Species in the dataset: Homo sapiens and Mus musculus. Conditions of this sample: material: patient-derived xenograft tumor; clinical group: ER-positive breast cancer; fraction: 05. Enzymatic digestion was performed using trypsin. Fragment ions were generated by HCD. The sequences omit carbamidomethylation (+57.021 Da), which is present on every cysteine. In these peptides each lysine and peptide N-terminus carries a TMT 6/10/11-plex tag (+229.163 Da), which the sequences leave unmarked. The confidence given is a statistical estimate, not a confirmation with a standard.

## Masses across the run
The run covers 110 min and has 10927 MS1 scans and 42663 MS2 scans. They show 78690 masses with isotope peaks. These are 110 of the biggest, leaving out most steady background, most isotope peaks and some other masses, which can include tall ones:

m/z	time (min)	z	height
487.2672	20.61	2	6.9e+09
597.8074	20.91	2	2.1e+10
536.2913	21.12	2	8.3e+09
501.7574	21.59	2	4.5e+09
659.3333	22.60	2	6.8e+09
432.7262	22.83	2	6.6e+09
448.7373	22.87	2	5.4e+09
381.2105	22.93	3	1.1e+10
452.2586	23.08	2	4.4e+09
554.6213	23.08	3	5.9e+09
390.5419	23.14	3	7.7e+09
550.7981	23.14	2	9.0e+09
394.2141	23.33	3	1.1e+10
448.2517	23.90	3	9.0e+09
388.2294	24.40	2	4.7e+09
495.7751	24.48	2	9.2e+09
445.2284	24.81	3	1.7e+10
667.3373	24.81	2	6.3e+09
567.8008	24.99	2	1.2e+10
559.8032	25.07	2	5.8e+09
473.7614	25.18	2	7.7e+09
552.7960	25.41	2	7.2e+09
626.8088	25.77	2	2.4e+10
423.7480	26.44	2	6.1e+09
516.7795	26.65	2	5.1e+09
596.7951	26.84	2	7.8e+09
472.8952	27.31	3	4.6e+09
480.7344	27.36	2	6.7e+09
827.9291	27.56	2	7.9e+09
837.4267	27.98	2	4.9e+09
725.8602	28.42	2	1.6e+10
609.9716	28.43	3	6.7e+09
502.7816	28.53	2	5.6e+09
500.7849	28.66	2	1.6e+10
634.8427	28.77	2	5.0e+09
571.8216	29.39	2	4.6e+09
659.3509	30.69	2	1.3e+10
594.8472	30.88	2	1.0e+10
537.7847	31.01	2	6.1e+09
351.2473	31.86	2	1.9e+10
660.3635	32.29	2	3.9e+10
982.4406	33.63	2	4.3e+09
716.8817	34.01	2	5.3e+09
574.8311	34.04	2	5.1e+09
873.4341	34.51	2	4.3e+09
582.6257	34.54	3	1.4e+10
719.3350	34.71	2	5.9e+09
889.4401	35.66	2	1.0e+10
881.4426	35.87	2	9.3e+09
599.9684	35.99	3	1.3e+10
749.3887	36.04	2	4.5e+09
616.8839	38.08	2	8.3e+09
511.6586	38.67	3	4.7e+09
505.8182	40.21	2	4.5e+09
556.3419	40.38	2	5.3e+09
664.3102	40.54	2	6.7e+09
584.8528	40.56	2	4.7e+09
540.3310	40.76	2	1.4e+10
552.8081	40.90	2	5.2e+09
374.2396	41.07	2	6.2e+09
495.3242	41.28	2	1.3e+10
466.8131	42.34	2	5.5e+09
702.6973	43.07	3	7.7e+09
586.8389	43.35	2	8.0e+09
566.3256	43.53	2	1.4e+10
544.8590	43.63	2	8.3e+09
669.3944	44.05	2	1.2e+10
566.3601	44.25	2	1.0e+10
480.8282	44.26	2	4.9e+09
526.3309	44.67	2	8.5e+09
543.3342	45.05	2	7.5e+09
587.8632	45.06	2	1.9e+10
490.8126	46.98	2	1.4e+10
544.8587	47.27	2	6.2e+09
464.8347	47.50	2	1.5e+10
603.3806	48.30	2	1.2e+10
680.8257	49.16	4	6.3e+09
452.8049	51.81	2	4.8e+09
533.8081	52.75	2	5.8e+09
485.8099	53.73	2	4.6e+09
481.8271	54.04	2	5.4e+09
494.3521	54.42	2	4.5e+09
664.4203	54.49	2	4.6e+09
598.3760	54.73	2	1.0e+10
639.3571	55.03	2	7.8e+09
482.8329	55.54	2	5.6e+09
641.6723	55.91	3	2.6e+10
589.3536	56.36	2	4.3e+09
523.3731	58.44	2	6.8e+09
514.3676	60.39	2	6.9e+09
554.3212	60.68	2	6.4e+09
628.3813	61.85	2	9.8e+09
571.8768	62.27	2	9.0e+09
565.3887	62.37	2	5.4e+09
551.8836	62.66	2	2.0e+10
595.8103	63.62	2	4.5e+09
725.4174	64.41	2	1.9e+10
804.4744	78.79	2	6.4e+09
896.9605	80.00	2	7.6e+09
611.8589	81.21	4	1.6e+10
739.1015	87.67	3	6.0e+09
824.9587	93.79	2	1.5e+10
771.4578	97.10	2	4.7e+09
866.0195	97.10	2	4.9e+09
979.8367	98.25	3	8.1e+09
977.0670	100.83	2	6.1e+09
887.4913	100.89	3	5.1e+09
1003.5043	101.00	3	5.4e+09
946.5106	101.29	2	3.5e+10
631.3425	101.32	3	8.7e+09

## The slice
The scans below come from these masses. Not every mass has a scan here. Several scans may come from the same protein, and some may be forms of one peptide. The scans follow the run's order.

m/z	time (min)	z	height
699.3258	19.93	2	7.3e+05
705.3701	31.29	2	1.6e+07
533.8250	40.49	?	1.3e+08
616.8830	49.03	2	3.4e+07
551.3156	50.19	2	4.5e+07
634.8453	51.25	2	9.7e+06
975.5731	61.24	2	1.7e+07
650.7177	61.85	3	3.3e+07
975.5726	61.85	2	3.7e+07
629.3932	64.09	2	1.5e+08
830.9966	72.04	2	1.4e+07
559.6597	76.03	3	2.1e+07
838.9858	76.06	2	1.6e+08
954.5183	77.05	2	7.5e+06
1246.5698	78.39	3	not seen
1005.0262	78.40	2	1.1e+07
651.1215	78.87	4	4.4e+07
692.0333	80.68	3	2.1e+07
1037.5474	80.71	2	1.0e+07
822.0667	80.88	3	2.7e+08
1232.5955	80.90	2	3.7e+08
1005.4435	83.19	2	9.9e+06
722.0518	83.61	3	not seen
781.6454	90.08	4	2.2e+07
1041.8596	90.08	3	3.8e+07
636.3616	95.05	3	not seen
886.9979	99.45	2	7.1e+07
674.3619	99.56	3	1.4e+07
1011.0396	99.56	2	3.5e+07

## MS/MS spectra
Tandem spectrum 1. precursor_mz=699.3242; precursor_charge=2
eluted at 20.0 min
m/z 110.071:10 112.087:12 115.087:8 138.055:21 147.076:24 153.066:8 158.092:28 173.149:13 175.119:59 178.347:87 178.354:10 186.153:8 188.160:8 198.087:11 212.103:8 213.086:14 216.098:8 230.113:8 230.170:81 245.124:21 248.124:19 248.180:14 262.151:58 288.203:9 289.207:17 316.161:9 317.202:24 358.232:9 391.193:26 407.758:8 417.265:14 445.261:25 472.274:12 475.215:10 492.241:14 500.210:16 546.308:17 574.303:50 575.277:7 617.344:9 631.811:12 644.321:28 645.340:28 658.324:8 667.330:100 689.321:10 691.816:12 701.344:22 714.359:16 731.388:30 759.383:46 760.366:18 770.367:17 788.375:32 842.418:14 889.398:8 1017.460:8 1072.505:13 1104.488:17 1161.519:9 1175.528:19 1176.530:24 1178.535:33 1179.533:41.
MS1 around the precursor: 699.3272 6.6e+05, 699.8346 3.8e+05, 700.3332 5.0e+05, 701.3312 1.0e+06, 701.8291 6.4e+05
Match: SQEANM(+15.99)TESR - 90%
Ion assignments:
imm R-NH3 112.087
y1-NH3 158.092
y1 175.119
whole tag 230.170
y2-NH3 245.124
y2 262.151
a1 289.207
b1 317.202
y3 391.193
a2 417.265
b2 445.261
y4-NH3 475.215
y4 492.241
a3 546.308
b3 574.303
y5-CH4SO 575.277
a4 617.344
b4 645.340
parent-CH4SO++ 667.330
y6-CH4SO 689.321
a5 731.388
b5 759.383
b6-CH4SO 842.418
b6-NH3 889.398
y9-CH4SO 1017.460
b8-CH4SO 1072.505

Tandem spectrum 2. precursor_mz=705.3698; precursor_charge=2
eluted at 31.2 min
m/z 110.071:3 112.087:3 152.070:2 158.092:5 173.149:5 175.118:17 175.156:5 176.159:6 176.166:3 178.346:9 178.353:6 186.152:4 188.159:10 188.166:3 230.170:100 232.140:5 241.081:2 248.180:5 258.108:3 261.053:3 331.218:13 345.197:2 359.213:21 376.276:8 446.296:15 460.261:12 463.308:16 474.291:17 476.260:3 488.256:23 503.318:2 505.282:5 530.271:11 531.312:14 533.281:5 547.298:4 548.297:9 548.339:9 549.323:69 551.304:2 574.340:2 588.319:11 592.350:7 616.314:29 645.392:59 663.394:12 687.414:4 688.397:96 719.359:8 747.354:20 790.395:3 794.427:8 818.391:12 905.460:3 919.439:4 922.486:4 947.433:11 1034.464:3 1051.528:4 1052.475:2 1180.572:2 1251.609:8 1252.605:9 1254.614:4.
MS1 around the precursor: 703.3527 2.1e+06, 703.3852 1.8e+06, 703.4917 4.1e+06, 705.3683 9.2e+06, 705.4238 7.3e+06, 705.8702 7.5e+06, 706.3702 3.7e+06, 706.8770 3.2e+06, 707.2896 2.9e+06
Match: EEQMAESK - 99%
Ion assignments:
whole tag 230.170
a1 331.218
b1 359.213
y1 376.276
a2 460.261
y2 463.308
b2 488.256
y3-H2O 574.340
a3 588.319
y3 592.350
b3 616.314
a4 719.359
b4 747.354
a5 790.395
y5 794.427
b5 818.391
y6-NH3 905.460
a6 919.439
y6 922.486
b6 947.433
b7 1034.464
y7 1051.528

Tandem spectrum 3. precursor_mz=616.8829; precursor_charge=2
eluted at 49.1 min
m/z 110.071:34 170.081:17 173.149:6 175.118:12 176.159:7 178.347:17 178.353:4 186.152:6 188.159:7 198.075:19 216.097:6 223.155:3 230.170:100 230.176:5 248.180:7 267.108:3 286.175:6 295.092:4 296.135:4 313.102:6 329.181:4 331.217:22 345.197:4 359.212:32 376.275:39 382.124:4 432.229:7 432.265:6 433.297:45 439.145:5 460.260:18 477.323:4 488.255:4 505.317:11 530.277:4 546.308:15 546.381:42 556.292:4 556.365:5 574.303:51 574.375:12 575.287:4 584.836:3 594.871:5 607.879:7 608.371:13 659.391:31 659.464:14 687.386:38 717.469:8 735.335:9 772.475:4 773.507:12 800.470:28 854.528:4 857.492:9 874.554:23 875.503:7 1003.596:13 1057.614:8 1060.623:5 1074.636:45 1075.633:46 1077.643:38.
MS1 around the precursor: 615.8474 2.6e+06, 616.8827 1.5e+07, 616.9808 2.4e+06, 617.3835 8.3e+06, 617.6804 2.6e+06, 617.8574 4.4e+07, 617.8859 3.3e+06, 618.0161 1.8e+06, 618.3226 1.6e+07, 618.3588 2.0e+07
Match: ETQVLGK - 85%
Ion assignments:
whole tag 230.170
internal TQV 329.181
a1 331.217
b1 359.212
y1 376.275
a2 432.265
y2 433.297
b2 460.260
y3 546.381
parent-H2O++ 607.879
parent-NH3++ 608.371
a4 659.391
b4 687.386
a5 772.475
y5 773.507
b5 800.470
b6 857.492
y6 874.554

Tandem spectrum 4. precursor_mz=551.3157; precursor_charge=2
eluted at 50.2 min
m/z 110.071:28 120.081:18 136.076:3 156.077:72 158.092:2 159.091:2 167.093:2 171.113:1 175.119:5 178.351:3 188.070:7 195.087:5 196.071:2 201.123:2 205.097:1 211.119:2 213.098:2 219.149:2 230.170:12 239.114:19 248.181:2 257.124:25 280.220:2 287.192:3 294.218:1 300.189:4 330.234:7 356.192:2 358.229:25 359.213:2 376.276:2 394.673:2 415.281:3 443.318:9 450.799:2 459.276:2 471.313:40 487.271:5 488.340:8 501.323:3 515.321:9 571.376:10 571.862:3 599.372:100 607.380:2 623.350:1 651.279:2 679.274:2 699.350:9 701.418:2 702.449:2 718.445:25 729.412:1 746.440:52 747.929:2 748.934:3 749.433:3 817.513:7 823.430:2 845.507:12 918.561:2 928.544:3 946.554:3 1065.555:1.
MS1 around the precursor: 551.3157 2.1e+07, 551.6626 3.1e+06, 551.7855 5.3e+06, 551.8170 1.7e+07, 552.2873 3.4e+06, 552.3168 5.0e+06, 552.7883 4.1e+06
Match: GAIQFVTH - 99%
Ion assignments:
imm H 110.071
imm F 120.081
y1 156.077
internal VT 201.123
whole tag 230.170
y2-H2O 239.114
y2 257.124
b1 287.192
a2 330.234
y3 356.192
b2 358.229
a3 443.318
b3 471.313
a4 571.376
b4 599.372
a5 718.445
b5-NH3 729.412
b5 746.440
a6 817.513
b6 845.507
a7 918.561
b7-H2O 928.544
b7 946.554

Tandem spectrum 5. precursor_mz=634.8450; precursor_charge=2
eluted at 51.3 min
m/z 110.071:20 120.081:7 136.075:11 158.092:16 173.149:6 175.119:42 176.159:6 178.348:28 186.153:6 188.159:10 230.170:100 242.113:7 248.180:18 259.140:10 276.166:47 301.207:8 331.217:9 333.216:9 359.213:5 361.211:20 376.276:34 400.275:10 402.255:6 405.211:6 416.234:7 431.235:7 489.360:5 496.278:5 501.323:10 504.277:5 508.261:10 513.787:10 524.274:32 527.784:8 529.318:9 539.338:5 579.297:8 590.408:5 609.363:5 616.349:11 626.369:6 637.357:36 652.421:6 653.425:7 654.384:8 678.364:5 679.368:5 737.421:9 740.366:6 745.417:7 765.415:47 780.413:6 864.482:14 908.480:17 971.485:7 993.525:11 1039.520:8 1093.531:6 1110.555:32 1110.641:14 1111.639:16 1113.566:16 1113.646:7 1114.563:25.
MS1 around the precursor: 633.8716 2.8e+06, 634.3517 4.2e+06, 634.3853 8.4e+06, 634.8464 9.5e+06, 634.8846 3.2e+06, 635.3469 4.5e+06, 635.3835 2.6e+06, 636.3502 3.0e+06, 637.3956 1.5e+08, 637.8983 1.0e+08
Match: MYLQVETR - 99%
Ion assignments:
imm Y 136.075
y1-NH3 158.092
y1 175.119
whole tag 230.170
y2-NH3 259.140
y2 276.166
a1 333.216
b1 361.211
y3 405.211
a2 496.278
y4 504.277
b2 524.274
a3 609.363
b3 637.357
a4 737.421
y6 745.417
b4 765.415
b5 864.482
y7 908.480
b6 993.525

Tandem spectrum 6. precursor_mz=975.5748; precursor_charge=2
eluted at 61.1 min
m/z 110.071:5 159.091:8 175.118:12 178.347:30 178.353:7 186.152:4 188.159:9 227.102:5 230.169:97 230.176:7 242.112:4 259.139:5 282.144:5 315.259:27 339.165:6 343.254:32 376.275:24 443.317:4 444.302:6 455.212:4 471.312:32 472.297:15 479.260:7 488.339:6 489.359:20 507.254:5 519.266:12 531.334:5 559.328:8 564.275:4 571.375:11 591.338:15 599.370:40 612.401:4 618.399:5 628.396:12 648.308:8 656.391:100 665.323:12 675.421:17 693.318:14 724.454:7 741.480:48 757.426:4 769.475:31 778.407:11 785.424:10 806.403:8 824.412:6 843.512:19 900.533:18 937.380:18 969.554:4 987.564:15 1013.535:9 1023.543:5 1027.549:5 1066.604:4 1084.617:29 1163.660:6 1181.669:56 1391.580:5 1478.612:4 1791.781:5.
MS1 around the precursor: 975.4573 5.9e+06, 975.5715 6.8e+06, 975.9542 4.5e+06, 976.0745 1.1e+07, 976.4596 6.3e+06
Match: LQQGIPPSGPAGELK - 99%
Ion assignments:
whole tag 230.169
internal PSG 242.112
internal PPS 282.144
a1 315.259
internal PPSG 339.165
b1 343.254
y1 376.275
a2 443.317
b2 471.312
y2 489.359
internal PPSGPA 507.254
a3 571.375
y10++ 591.338
b3 599.370
y3 618.399
a4 628.396
b4 656.391
y4 675.421
a5 741.480
b5 769.475
y6 843.512
y7 900.533
y8-H2O 969.554
y8 987.564
y9-H2O 1066.604
y9 1084.617
y10-H2O 1163.660
y10 1181.669

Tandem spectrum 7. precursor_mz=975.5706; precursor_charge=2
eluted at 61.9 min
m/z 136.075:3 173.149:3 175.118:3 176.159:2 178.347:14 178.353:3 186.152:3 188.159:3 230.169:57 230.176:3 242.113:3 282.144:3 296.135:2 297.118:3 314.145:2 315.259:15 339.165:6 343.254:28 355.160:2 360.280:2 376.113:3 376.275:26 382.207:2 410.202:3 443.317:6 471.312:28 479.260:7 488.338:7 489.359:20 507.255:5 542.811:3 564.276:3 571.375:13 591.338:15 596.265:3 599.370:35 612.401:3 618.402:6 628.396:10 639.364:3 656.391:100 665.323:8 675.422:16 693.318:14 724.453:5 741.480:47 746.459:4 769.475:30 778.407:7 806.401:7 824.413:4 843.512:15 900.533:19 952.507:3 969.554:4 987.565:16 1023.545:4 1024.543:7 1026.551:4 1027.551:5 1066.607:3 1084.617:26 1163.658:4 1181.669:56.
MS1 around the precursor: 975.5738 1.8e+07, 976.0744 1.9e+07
Same precursor as scan 6. Shared peaks include that scan's y3, y4, y6, y7, y8, y9, y10 and y10++.
Match: LQQGIPPSGPAGELK - 99%
Ion assignments:
whole tag 230.169
internal PSG 242.113
internal PPS 282.144
internal QQG 314.145
a1 315.259
internal PPSG 339.165
b1 343.254
internal PAGE 355.160
y1 376.275
internal PSGPA 410.202
a2 443.317
b2 471.312
y2 489.359
internal PPSGPA 507.255
y9++ 542.811
a3 571.375
y10++ 591.338
b3 599.370
y3 618.402
a4 628.396
b4-NH3 639.364
b4 656.391
y4 675.422
a5 741.480
y5 746.459
b5 769.475
y6 843.512
y7 900.533
y8-H2O 969.554
y8 987.565
y9-H2O 1066.607
y9 1084.617
y10-H2O 1163.658
y10 1181.669

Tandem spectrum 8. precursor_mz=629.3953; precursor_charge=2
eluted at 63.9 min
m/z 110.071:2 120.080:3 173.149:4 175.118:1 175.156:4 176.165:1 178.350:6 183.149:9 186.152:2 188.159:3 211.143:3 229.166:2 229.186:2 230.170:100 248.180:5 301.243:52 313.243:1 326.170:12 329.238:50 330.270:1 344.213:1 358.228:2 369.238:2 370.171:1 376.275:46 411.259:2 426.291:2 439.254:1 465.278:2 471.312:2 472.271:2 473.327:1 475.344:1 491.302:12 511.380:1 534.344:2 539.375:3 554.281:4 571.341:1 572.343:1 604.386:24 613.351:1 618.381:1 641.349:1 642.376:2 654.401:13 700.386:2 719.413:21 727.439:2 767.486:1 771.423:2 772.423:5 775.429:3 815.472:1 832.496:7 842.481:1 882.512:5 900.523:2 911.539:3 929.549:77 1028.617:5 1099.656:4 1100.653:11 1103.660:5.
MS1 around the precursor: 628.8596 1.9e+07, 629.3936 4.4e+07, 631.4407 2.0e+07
Match: VPIDIDK - 99%
Ion assignments:
internal PI-CO 183.149
internal PI 211.143
whole tag 230.170
a1 301.243
internal PID 326.170
b1 329.238
y1 376.275
b2 426.291
internal PIDI 439.254
y6++ 465.278
y2 491.302
a3 511.380
b3 539.375
internal PIDID 554.281
y3 604.386
b4 654.401
y4 719.413
b5 767.486
y5-NH3 815.472
y5 832.496
b6 882.512
y6-H2O 911.539
y6 929.549

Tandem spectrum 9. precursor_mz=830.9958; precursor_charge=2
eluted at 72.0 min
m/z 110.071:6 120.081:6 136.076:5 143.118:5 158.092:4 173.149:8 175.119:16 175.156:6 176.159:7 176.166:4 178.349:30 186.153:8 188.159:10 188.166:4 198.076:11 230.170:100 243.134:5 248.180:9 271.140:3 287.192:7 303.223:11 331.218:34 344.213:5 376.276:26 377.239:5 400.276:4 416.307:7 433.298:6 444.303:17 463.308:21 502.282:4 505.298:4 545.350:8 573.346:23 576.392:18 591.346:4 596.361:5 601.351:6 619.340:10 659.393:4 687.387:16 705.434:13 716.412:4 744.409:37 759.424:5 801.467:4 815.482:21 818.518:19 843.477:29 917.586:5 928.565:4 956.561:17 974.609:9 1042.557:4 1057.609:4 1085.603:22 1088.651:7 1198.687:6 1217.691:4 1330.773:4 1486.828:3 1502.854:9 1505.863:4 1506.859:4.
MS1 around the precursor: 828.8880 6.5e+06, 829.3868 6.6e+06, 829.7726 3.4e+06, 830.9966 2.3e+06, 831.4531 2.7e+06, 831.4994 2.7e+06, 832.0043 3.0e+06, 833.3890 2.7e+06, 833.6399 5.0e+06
Match: TLENGVLELSK - 99%
Ion assignments:
whole tag 230.170
internal LE 243.134
internal NGV 271.140
a1 303.223
b1 331.218
y1 376.276
a2 416.307
b2 444.303
y2 463.308
a3 545.350
b3 573.346
y3 576.392
a4 659.393
b4 687.387
y4 705.434
a5 716.412
b5 744.409
a6 815.482
y5 818.518
b6 843.477
y6 917.586
a7 928.565
b7 956.561
y7 974.609
a8 1057.609
b8 1085.603
y8 1088.651
b9 1198.687
y9 1217.691
y10 1330.773

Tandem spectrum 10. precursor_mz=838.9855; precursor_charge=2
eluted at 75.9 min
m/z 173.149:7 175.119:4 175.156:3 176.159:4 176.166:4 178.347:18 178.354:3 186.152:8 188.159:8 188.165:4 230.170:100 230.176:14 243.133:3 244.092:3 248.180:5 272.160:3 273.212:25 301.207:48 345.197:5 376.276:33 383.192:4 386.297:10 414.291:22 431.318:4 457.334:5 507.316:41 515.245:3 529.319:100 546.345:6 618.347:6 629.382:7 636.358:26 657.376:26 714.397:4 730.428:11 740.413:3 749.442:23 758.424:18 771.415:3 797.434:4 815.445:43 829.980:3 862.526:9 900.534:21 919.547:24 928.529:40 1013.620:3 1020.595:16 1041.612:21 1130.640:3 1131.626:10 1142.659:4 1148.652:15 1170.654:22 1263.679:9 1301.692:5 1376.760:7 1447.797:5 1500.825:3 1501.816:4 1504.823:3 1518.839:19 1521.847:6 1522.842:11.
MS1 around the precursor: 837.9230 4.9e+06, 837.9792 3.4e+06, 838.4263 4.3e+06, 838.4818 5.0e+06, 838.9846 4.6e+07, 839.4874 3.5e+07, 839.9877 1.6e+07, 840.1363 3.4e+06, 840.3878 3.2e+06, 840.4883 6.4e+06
Match: ALDQTGLLEMK - 99%
Ion assignments:
whole tag 230.170
internal LE 243.133
internal DQ 244.092
internal TGL 272.160
a1 273.212
b1 301.207
y1 376.276
a2 386.297
b2 414.291
y2 507.316
b3 529.319
y3-H2O 618.347
a4 629.382
y3 636.358
b4 657.376
a5 730.428
b5-H2O 740.413
y4 749.442
b5 758.424
b6-H2O 797.434
b6 815.445
parent-H2O++ 829.980
y5 862.526
a7 900.534
y6 919.547
b7 928.529
a8 1013.620
y7 1020.595
b8 1041.612
y8-H2O 1130.640
y8-NH3 1131.626
a9 1142.659
y8 1148.652
b9 1170.654
y9 1263.679
b10 1301.692
y10 1376.760

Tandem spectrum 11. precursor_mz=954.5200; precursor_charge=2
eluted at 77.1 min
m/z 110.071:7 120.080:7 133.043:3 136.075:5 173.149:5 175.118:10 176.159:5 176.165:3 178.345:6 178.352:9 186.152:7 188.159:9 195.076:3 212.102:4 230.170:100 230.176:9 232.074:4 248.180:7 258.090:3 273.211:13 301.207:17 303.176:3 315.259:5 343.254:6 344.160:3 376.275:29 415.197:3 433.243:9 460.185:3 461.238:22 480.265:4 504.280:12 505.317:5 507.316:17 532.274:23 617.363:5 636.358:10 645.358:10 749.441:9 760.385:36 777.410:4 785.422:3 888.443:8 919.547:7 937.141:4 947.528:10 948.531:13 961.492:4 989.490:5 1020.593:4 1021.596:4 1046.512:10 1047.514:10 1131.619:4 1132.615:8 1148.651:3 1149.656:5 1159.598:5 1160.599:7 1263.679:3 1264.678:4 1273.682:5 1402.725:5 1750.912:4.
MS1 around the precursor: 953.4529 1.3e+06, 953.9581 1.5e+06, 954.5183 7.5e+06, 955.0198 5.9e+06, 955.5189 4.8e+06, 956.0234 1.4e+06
Relative to scan 10, this peptide measures about 231.07 Da heavier. Recurring here: scan 10's y1, y2, y3, y4, y6, y7, y8 and y9. Shifted by that mass: scan 10's b2 to 645.358 (b4 here), b3 to 760.385 (b5 here), b4 to 888.443 (b6 here), b5 to 989.490 (b7 here), b6 to 1046.512 (b8 here).
Match: ACALDQTGLLEMK - 99%
Ion assignments:
imm C(cam) 133.043
whole tag 230.170
internal CA 232.074
a1 273.211
b1 301.207
y1 376.275
a2 433.243
internal CALD 460.185
b2 461.238
a3 504.280
y2 507.316
b3 532.274
a4 617.363
y3 636.358
b4 645.358
y4 749.441
b5 760.385
b6 888.443
y6 919.547
a7 961.492
b7 989.490
y7 1020.593
y7 iso1 1021.596
b8 1046.512
b8 iso1 1047.514
y8-NH3 1131.619
y8 1148.651
b9 1159.598
y9 1263.679

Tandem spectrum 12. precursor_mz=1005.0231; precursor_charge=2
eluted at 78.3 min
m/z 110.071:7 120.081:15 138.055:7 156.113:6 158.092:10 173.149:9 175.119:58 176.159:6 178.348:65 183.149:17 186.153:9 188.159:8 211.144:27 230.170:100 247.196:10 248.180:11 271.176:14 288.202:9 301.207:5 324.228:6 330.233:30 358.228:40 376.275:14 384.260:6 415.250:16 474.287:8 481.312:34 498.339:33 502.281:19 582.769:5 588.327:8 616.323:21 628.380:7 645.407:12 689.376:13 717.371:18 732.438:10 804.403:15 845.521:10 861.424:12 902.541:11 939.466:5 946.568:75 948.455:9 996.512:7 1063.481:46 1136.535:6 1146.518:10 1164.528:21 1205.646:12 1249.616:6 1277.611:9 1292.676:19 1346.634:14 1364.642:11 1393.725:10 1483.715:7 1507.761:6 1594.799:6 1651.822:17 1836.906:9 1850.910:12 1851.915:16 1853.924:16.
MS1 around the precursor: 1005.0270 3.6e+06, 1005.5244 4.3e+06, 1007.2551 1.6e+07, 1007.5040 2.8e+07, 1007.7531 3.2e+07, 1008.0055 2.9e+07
Match: QGSNTSGSDTLSFPLLR - 99%
Ion assignments:
imm F 120.081
y1-NH3 158.092
y1 175.119
internal PL-CO 183.149
internal PL 211.144
whole tag 230.170
y2-NH3 271.176
y2 288.202
internal PLL 324.228
a1 330.233
b1 358.228
y3-NH3 384.260
b2 415.250
a3 474.287
y4-NH3 481.312
y4 498.339
b3 502.281
a4 588.327
b4 616.323
y5-NH3 628.380
y5 645.407
a5 689.376
b5 717.371
y6 732.438
b6 804.403
y7 845.521
b7 861.424
y8 946.568
b8 948.455
parent-NH3++ 996.512
b9 1063.481
a10 1136.535
b10-H2O 1146.518
b10 1164.528
y11 1205.646
a11 1249.616
b11 1277.611
y12 1292.676
b12-H2O 1346.634
b12 1364.642
y13 1393.725
y14 1507.761
y15 1594.799
y16 1651.822

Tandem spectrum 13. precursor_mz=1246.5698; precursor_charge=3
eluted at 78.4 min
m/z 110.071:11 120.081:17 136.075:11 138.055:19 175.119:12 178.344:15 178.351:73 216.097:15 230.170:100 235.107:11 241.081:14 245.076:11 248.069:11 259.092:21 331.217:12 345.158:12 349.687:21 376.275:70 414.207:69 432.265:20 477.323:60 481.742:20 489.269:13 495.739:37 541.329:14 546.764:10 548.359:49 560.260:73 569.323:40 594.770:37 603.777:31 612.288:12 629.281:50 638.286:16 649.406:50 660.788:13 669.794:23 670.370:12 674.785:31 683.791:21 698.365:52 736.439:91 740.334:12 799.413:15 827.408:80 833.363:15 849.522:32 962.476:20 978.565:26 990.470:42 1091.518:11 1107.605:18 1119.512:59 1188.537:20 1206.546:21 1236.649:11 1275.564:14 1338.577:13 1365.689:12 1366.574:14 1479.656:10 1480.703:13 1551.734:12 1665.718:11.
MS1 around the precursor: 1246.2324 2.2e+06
Match: TTHEEYESCLADSFSQAADEEEELSTATK selected as M+1 - 95%
Ion assignments:
imm H 110.071
imm F 120.081
imm Y 136.075
internal SQ 216.097
whole tag 230.170
internal SF 235.107
internal EE-H2O 241.081
internal DE 245.076
internal SC 248.069
internal EE 259.092
b1 331.217
internal CLA 345.158
b4++ 349.687
y1 376.275
b5++ 414.207
b2 432.265
y2 477.323
b6++ 495.739
a3 541.329
y3 548.359
b7++ 560.260
b3 569.323
b8-H2O++ 594.770
b8++ 603.777
y4 649.406
a4 670.370
b9-H2O++ 674.785
b9++ 683.791
b4 698.365
y5 736.439
b10++ 740.334
a5 799.413
b5 827.408
b12++ 833.363
y6 849.522
a6 962.476
y7 978.565
b6 990.470
a7 1091.518
y8 1107.605
b7 1119.512
b8-H2O 1188.537
b8 1206.546
y9 1236.649
a9 1338.577
y10 1365.689
b9 1366.574
b10 1479.656
b12 1665.718

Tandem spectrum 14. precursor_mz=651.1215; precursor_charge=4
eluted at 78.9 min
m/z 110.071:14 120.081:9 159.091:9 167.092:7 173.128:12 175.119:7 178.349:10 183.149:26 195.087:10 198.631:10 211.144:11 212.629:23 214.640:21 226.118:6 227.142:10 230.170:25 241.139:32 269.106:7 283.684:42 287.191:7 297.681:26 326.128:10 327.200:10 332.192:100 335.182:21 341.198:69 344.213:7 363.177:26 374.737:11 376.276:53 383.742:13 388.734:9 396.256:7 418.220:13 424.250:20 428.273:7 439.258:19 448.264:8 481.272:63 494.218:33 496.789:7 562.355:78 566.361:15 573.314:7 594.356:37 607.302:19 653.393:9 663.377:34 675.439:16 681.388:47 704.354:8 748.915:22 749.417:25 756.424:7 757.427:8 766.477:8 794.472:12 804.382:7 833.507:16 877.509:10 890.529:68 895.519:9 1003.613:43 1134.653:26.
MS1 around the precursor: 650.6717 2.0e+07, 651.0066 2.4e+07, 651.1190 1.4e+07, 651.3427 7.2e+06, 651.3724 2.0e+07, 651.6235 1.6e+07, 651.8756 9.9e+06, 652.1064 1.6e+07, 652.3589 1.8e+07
Match: GHGLSITPLPAGHMIGGTIWK - 99%
Ion assignments:
imm H 110.071
imm W 159.091
internal HG-CO 167.092
internal PL-CO 183.149
internal HG 195.087
internal PL 211.144
b2++ 212.629
internal PAG 226.118
whole tag 230.170
b3++ 241.139
internal HM 269.106
b1 287.191
b4++ 297.681
internal GHM 326.128
b5-H2O++ 332.192
b5++ 341.198
internal PAGH 363.177
y1 376.276
b6-H2O++ 388.734
a2 396.256
b2 424.250
b7-H2O++ 439.258
b7++ 448.264
b3 481.272
internal PAGHM 494.218
b8++ 496.789
y2 562.355
a4 566.361
internal PLPAGH 573.314
b4 594.356
internal PAGHMI 607.302
a5 653.393
b5-H2O 663.377
y3 675.439
b5 681.388
y12++ 748.915
y12++ iso1 749.417
a6 766.477
b6 794.472
y5 833.507
b7-H2O 877.509
y6 890.529
b7 895.519
y7 1003.613
y8 1134.653

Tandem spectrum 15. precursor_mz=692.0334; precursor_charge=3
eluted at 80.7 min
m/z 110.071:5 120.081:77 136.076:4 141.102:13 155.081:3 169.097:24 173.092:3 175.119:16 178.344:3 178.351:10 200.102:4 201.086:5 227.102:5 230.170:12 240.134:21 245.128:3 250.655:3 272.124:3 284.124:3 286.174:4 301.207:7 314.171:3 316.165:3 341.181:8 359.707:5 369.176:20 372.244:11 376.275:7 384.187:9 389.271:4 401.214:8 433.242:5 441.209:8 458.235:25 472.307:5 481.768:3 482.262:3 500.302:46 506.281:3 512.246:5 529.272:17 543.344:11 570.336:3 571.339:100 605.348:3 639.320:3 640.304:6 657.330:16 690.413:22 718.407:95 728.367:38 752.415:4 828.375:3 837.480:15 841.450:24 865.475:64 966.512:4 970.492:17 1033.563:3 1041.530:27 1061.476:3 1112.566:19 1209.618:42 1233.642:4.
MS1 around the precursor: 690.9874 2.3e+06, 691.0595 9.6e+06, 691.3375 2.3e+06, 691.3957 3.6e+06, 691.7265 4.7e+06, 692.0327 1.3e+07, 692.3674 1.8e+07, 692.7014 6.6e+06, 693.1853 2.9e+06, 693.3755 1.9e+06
Match: AAQAFFPAAELAQAGPER - 99%
Ion assignments:
imm F 120.081
internal PA-CO 141.102
internal GP 155.081
internal PA 169.097
internal AE-CO 173.092
y1 175.119
internal AQ 200.102
internal AE 201.086
internal PE 227.102
whole tag 230.170
internal PAA 240.134
internal FP 245.128
internal AAE 272.124
internal GPE 284.124
b1 301.207
internal AEL 314.171
internal FPA 316.165
internal PAAE 369.176
b2 372.244
y3-NH3 384.187
y3 401.214
y4-NH3 441.209
y4 458.235
a3 472.307
internal PAAEL 482.262
b3 500.302
y5-NH3 512.246
y5 529.272
a4 543.344
b4 571.339
y6-H2O 639.320
y6-NH3 640.304
y6 657.330
a5 690.413
b5 718.407
y7 728.367
a6 837.480
y8 841.450
b6 865.475
y9 970.492
b8 1033.563
y10 1041.530
y11 1112.566
y12 1209.618
b10 1233.642

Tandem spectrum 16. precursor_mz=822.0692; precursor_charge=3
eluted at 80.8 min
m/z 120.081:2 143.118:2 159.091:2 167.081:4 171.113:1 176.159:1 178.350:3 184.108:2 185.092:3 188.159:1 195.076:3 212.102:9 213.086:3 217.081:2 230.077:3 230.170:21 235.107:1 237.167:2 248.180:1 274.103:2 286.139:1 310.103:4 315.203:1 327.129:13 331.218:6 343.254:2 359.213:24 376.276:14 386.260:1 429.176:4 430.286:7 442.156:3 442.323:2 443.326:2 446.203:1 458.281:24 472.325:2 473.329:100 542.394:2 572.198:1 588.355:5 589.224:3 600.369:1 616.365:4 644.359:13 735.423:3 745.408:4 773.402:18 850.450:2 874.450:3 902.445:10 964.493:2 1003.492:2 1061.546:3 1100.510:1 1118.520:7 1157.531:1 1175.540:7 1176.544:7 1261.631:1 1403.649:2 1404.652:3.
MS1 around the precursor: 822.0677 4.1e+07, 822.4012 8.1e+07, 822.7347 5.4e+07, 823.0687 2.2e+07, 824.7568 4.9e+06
Match: EVWEETDGLDPNDFDPK - 99%
Ion assignments:
imm F 120.081
internal GL-CO 143.118
imm W 159.091
internal GL 171.113
internal PN-CO 184.108
internal DP-CO 185.092
internal PN 212.102
internal DP 213.086
internal TD 217.081
internal ND 230.077
whole tag 230.170
y2++ 237.167
internal TDG 274.103
internal DGL 286.139
internal DPN 327.129
a1 331.218
b1 359.213
y1 376.276
a2 430.286
internal DPND 442.156
b2 458.281
y2 473.329
y3 588.355
internal PNDFD 589.224
a3 616.365
b3 644.359
y4 735.423
a4 745.408
b4 773.402
y5 850.450
a5 874.450
b5 902.445
y6 964.493
b6 1003.492
y7 1061.546
b7-H2O 1100.510
b7 1118.520
b8-H2O 1157.531
b8 1175.540
b8 iso1 1176.544
b10 1403.649
b10 iso1 1404.652

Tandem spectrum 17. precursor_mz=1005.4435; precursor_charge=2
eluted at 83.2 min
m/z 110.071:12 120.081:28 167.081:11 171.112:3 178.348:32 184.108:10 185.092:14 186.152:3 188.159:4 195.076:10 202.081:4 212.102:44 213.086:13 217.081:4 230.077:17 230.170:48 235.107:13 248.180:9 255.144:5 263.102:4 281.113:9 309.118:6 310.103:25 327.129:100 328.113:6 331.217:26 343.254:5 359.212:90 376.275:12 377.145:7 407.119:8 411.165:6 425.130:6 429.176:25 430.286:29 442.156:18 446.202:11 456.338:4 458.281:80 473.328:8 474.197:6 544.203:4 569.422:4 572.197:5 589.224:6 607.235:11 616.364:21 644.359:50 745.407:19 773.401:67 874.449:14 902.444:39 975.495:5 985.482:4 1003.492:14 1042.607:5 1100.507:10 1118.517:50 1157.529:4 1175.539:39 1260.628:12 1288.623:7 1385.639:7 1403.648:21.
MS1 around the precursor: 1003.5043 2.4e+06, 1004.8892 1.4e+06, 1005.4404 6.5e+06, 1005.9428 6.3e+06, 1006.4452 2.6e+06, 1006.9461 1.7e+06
Relative to scan 16, the neutral mass is about 454.31 Da lighter. The peaks in common include scan 16's b2, b3, b4, b5, b6, b7, b8 and b10. Shifted by that mass: that scan's y4 to 281.113 (y2 here), y7 to 607.235 (y5 here).
Match: EVWEETDGLDPNDFD - 99%
Ion assignments:
imm F 120.081
internal GL 171.112
internal PN-CO 184.108
internal DP-CO 185.092
internal ND-CO 202.081
internal PN 212.102
internal DP 213.086
internal TD 217.081
internal ND 230.077
whole tag 230.170
y2-H2O 263.102
y2 281.113
internal DPN 327.129
a1 331.217
b1 359.212
internal NDF 377.145
a2 430.286
internal DPND 442.156
b2 458.281
internal PNDF 474.197
y5-H2O 589.224
y5 607.235
a3 616.364
b3 644.359
a4 745.407
b4 773.401
a5 874.449
b5 902.444
a6 975.495
b6-H2O 985.482
b6 1003.492
b7-H2O 1100.507
b7 1118.517
b8-H2O 1157.529
b8 1175.539
a9 1260.628
b9 1288.623
b10-H2O 1385.639
b10 1403.648

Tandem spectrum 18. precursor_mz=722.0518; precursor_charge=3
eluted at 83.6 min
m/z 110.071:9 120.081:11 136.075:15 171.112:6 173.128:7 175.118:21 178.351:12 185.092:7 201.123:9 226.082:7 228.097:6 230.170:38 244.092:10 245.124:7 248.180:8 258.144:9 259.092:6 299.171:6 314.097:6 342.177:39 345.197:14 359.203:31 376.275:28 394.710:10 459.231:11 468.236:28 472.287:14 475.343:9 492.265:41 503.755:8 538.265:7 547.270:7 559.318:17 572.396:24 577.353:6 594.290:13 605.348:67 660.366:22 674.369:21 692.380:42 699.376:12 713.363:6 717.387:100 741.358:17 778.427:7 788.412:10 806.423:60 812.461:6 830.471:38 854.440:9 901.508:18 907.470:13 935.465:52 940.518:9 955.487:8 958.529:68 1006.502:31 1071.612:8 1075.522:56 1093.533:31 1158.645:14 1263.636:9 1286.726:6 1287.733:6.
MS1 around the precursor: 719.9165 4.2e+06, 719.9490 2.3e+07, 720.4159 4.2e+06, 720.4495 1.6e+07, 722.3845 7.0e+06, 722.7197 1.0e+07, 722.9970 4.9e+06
Match: DFLSNEASLGAIGTSLPSR - 99%
Ion assignments:
imm F 120.081
internal LG 171.112
internal LS-CO 173.128
y1 175.118
internal PS 185.092
internal LS 201.123
internal NE-H2O 226.082
whole tag 230.170
internal NE 244.092
y2-NH3 245.124
internal SLG 258.144
internal GAIG 299.171
y3-NH3 342.177
b1 345.197
y3 359.203
y4 472.287
b2 492.265
y5 559.318
a3 577.353
b3 605.348
y6 660.366
b4-H2O 674.369
b4 692.380
y7-H2O 699.376
y7 717.387
a5 778.427
b5-H2O 788.412
b5 806.423
y8-H2O 812.461
y8 830.471
y9 901.508
a6 907.470
b6 935.465
y10-H2O 940.518
y10 958.529
b7 1006.502
y11 1071.612
b8-H2O 1075.522
b8 1093.533
y12 1158.645
b10 1263.636

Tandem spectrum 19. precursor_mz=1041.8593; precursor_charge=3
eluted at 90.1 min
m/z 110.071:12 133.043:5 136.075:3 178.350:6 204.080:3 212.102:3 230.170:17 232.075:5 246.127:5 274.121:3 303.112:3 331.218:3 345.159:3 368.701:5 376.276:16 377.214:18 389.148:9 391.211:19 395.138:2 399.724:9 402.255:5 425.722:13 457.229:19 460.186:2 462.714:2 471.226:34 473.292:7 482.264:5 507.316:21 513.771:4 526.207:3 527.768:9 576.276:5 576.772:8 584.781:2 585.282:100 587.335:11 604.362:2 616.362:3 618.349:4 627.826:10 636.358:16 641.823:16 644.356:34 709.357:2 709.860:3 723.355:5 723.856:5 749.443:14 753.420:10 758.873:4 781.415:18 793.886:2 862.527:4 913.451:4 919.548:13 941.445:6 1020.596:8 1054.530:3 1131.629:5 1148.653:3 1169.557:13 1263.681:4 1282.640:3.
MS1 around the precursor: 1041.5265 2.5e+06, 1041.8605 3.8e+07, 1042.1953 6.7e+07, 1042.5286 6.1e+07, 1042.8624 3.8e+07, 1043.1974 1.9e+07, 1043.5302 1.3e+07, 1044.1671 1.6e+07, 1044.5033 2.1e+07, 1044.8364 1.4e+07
Relative to scan 11, the neutral mass is about 1215.53 Da heavier. Recurring here: scan 11's y1, y2, y3, y4, y6, y7, y8 and y9.
Match: TAANGHCIDIYACALDQTGLLEMK - 99%
Ion assignments:
imm H 110.071
imm C(cam) 133.043
imm Y 136.075
internal AC-CO 204.080
whole tag 230.170
internal AC 232.075
internal CI-CO 246.127
internal CI 274.121
internal ACA 303.112
b1 331.218
internal CAL 345.159
y1 376.276
internal CID 389.148
b6++ 391.211
internal YAC 395.138
b2 402.255
internal CALD 460.186
b7-NH3++ 462.714
b7++ 471.226
b3 473.292
y2 507.316
internal HCID 526.207
b8++ 527.768
b9-H2O++ 576.276
b9-NH3++ 576.772
b9++ 585.282
b4 587.335
a5 616.362
y3-H2O 618.349
y3 636.358
b10++ 641.823
b5 644.356
b11++ 723.355
b11++ iso1 723.856
y4 749.443
a6 753.420
b12++ 758.873
b6 781.415
y5 862.527
a7 913.451
y6 919.548
b7 941.445
y7 1020.596
b8 1054.530
y8-NH3 1131.629
y8 1148.653
b9 1169.557
y9 1263.681
b10 1282.640

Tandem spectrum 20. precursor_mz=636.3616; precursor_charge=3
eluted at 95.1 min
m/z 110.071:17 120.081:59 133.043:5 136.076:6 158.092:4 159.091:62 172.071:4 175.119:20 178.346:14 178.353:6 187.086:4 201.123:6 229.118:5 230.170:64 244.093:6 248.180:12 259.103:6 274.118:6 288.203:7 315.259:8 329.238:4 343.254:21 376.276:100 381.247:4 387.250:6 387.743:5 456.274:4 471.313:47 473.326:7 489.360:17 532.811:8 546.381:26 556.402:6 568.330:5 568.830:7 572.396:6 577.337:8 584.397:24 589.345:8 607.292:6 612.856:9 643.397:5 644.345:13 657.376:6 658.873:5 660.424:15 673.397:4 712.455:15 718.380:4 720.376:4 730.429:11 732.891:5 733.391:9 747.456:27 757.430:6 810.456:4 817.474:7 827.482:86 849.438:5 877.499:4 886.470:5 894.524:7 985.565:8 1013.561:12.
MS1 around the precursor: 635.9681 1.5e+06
Match: IQIQDWFSNGIK - 99%
Ion assignments:
imm F 120.081
imm W 159.091
internal NG 172.071
whole tag 230.170
internal QD 244.093
internal SNG 259.103
a1 315.259
b1 343.254
y1 376.276
b2 471.313
y2 489.360
y3 546.381
a3 556.402
b3 584.397
y4-NH3 643.397
y4 660.424
b4 712.455
y5-NH3 730.429
y5 747.456
b5-NH3 810.456
b5 827.482
y6-NH3 877.499
y6 894.524
a6 985.565
b6 1013.561

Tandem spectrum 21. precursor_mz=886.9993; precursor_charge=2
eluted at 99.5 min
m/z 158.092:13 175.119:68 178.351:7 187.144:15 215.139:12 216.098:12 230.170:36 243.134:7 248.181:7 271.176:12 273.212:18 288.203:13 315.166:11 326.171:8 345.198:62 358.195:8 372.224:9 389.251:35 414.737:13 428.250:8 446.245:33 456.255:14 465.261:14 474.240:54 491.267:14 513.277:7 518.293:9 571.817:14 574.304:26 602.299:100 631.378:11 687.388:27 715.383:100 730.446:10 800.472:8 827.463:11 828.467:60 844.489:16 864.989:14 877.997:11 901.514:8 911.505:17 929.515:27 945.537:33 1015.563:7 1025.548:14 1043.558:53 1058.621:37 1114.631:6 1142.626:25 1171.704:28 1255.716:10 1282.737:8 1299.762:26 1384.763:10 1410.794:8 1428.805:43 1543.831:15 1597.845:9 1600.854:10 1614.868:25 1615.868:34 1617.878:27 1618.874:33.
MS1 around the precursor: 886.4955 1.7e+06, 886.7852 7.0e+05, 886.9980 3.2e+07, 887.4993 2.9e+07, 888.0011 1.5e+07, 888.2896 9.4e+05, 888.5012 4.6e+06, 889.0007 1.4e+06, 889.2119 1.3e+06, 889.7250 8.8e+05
Match: DEQLLTNVLETLR - 99%
Ion assignments:
y1-NH3 158.092
y1 175.119
internal LT-CO 187.144
internal LT 215.139
internal TN 216.098
whole tag 230.170
internal LE 243.134
y2-NH3 271.176
y2 288.203
internal TNV 315.166
b1 345.198
y3-NH3 372.224
y3 389.251
internal LTNV 428.250
a2 446.245
b2 474.240
y4 518.293
a3 574.304
b3 602.299
y5 631.378
a4 687.388
b4 715.383
y6 730.446
a5 800.472
y7-NH3 827.463
b5 828.467
y7 844.489
parent-H2O++ 877.997
a6 901.514
b6-H2O 911.505
b6 929.515
y8 945.537
a7 1015.563
b7-H2O 1025.548
b7 1043.558
y9 1058.621
a8 1114.631
b8 1142.626
y10 1171.704
b9 1255.716
y11-NH3 1282.737
y11 1299.762
b10 1384.763
y12-H2O 1410.794
y12 1428.805

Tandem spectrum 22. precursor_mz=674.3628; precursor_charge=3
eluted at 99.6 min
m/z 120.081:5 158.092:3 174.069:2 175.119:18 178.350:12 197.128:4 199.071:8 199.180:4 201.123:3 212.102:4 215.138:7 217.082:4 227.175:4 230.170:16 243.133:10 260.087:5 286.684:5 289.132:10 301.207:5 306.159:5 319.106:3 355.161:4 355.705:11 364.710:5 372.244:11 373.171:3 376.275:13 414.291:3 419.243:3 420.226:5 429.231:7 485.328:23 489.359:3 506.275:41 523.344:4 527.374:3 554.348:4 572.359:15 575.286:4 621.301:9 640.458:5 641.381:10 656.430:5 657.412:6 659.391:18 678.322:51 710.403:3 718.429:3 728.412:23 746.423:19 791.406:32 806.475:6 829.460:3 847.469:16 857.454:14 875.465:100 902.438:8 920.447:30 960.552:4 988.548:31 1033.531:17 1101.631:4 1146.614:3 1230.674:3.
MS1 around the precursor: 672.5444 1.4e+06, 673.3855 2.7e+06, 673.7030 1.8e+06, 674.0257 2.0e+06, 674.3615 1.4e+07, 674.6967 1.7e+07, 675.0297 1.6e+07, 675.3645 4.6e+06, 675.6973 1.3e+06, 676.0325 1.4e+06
Match: AALSSSELLELGDSLMR - 99%
Ion assignments:
y1-NH3 158.092
y1 175.119
internal SE-H2O 199.071
internal LL-CO 199.180
internal LS 201.123
internal EL-CO 215.138
internal SE 217.082
internal LL 227.175
whole tag 230.170
internal EL 243.133
internal GDS 260.087
y2-NH3 289.132
b1 301.207
y2 306.159
b2 372.244
internal LGDS 373.171
y3 419.243
b3 485.328
y4 506.275
b4-H2O 554.348
b4 572.359
y5 621.301
b5-H2O 641.381
b5 659.391
y6 678.322
a6 718.429
b6-H2O 728.412
b6 746.423
y7 791.406
a7 847.469
b7-H2O 857.454
b7 875.465
y8-H2O 902.438
y8 920.447
a8 960.552
b8 988.548
y9 1033.531
b9 1101.631
y10 1146.614
b10 1230.674

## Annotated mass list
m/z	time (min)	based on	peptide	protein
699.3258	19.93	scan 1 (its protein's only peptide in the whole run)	SQEANM(+15.99)TESR	EXPH5 (rests on one peptide)
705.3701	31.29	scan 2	EEQMAESK	Nes
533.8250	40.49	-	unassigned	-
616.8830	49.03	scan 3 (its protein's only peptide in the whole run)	ETQVLGK	HDAC10 (rests on one peptide)
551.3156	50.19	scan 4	GAIQFVTH	SEC23B
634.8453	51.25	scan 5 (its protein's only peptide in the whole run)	MYLQVETR	CYBC1 (rests on one peptide)
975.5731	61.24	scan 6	LQQGIPPSGPAGELK	NUCB2
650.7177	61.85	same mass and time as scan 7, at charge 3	LQQGIPPSGPAGELK	NUCB2
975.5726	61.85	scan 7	LQQGIPPSGPAGELK	NUCB2
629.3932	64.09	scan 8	VPIDIDK	NUCB2
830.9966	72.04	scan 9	TLENGVLELSK	Nes
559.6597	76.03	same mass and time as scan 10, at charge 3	ALDQTGLLEMK	SEC23B (or a close relative)
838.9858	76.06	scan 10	ALDQTGLLEMK	SEC23B (or a close relative)
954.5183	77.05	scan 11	ACALDQTGLLEMK	SEC23B (or a close relative)
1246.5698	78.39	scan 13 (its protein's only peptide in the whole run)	TTHEEYESCLADSFSQAADEEEELSTATK selected as M+1	RBBP8 (rests on one peptide)
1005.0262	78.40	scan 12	QGSNTSGSDTLSFPLLR	ANKIB1
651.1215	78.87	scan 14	GHGLSITPLPAGHMIGGTIWK	CPSF2
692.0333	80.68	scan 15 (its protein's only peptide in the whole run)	AAQAFFPAAELAQAGPER	SCRIB (rests on one peptide)
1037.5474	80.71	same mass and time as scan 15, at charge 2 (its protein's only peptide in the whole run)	AAQAFFPAAELAQAGPER	SCRIB (rests on one peptide)
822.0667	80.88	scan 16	EVWEETDGLDPNDFDPK	NUCB2
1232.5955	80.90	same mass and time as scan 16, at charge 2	EVWEETDGLDPNDFDPK	NUCB2
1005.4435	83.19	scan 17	EVWEETDGLDPNDFD	NUCB2
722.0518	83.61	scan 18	DFLSNEASLGAIGTSLPSR	ANKIB1
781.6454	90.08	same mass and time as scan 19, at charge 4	TAANGHCIDIYACALDQTGLLEMK	SEC23B
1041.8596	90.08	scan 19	TAANGHCIDIYACALDQTGLLEMK	SEC23B
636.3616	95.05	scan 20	IQIQDWFSNGIK	MYCBP2
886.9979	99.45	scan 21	DEQLLTNVLETLR	CPSF2
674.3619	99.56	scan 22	AALSSSELLELGDSLMR	ANKIB1
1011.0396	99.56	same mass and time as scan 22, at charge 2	AALSSSELLELGDSLMR	ANKIB1

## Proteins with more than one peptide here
- Scans 2 and 9: 2 peptides of Nestin (Nes, Q6P5H2, Mus musculus). These scans cover residues 597-607 and 992-999 of its 1864 residues.
- Scans 4, 10, 11 and 19: 4 peptides of Protein transport protein Sec23B (SEC23B, Q15437). These scans cover residues 340-363 and 479-486 of its 767 residues. 2 of the peptides could also come from a close relative.
- Scans 6, 7, 8, 16 and 17: 4 peptides of Nucleobindin-2 (NUCB2, P80303). These scans cover residues 25-31, 231-247 and 401-415 of its 420 residues.
- Scans 12, 18 and 22: 3 peptides of Ankyrin repeat and IBR domain-containing protein 1 (ANKIB1, Q9P2G1). These scans cover residues 436-452, 877-895 and 908-924 of its 1089 residues.
- Scans 14 and 21: 2 peptides of Cleavage and polyadenylation specificity factor subunit 2 (CPSF2, Q9P2I0). These scans cover residues 141-161 and 216-228 of its 782 residues.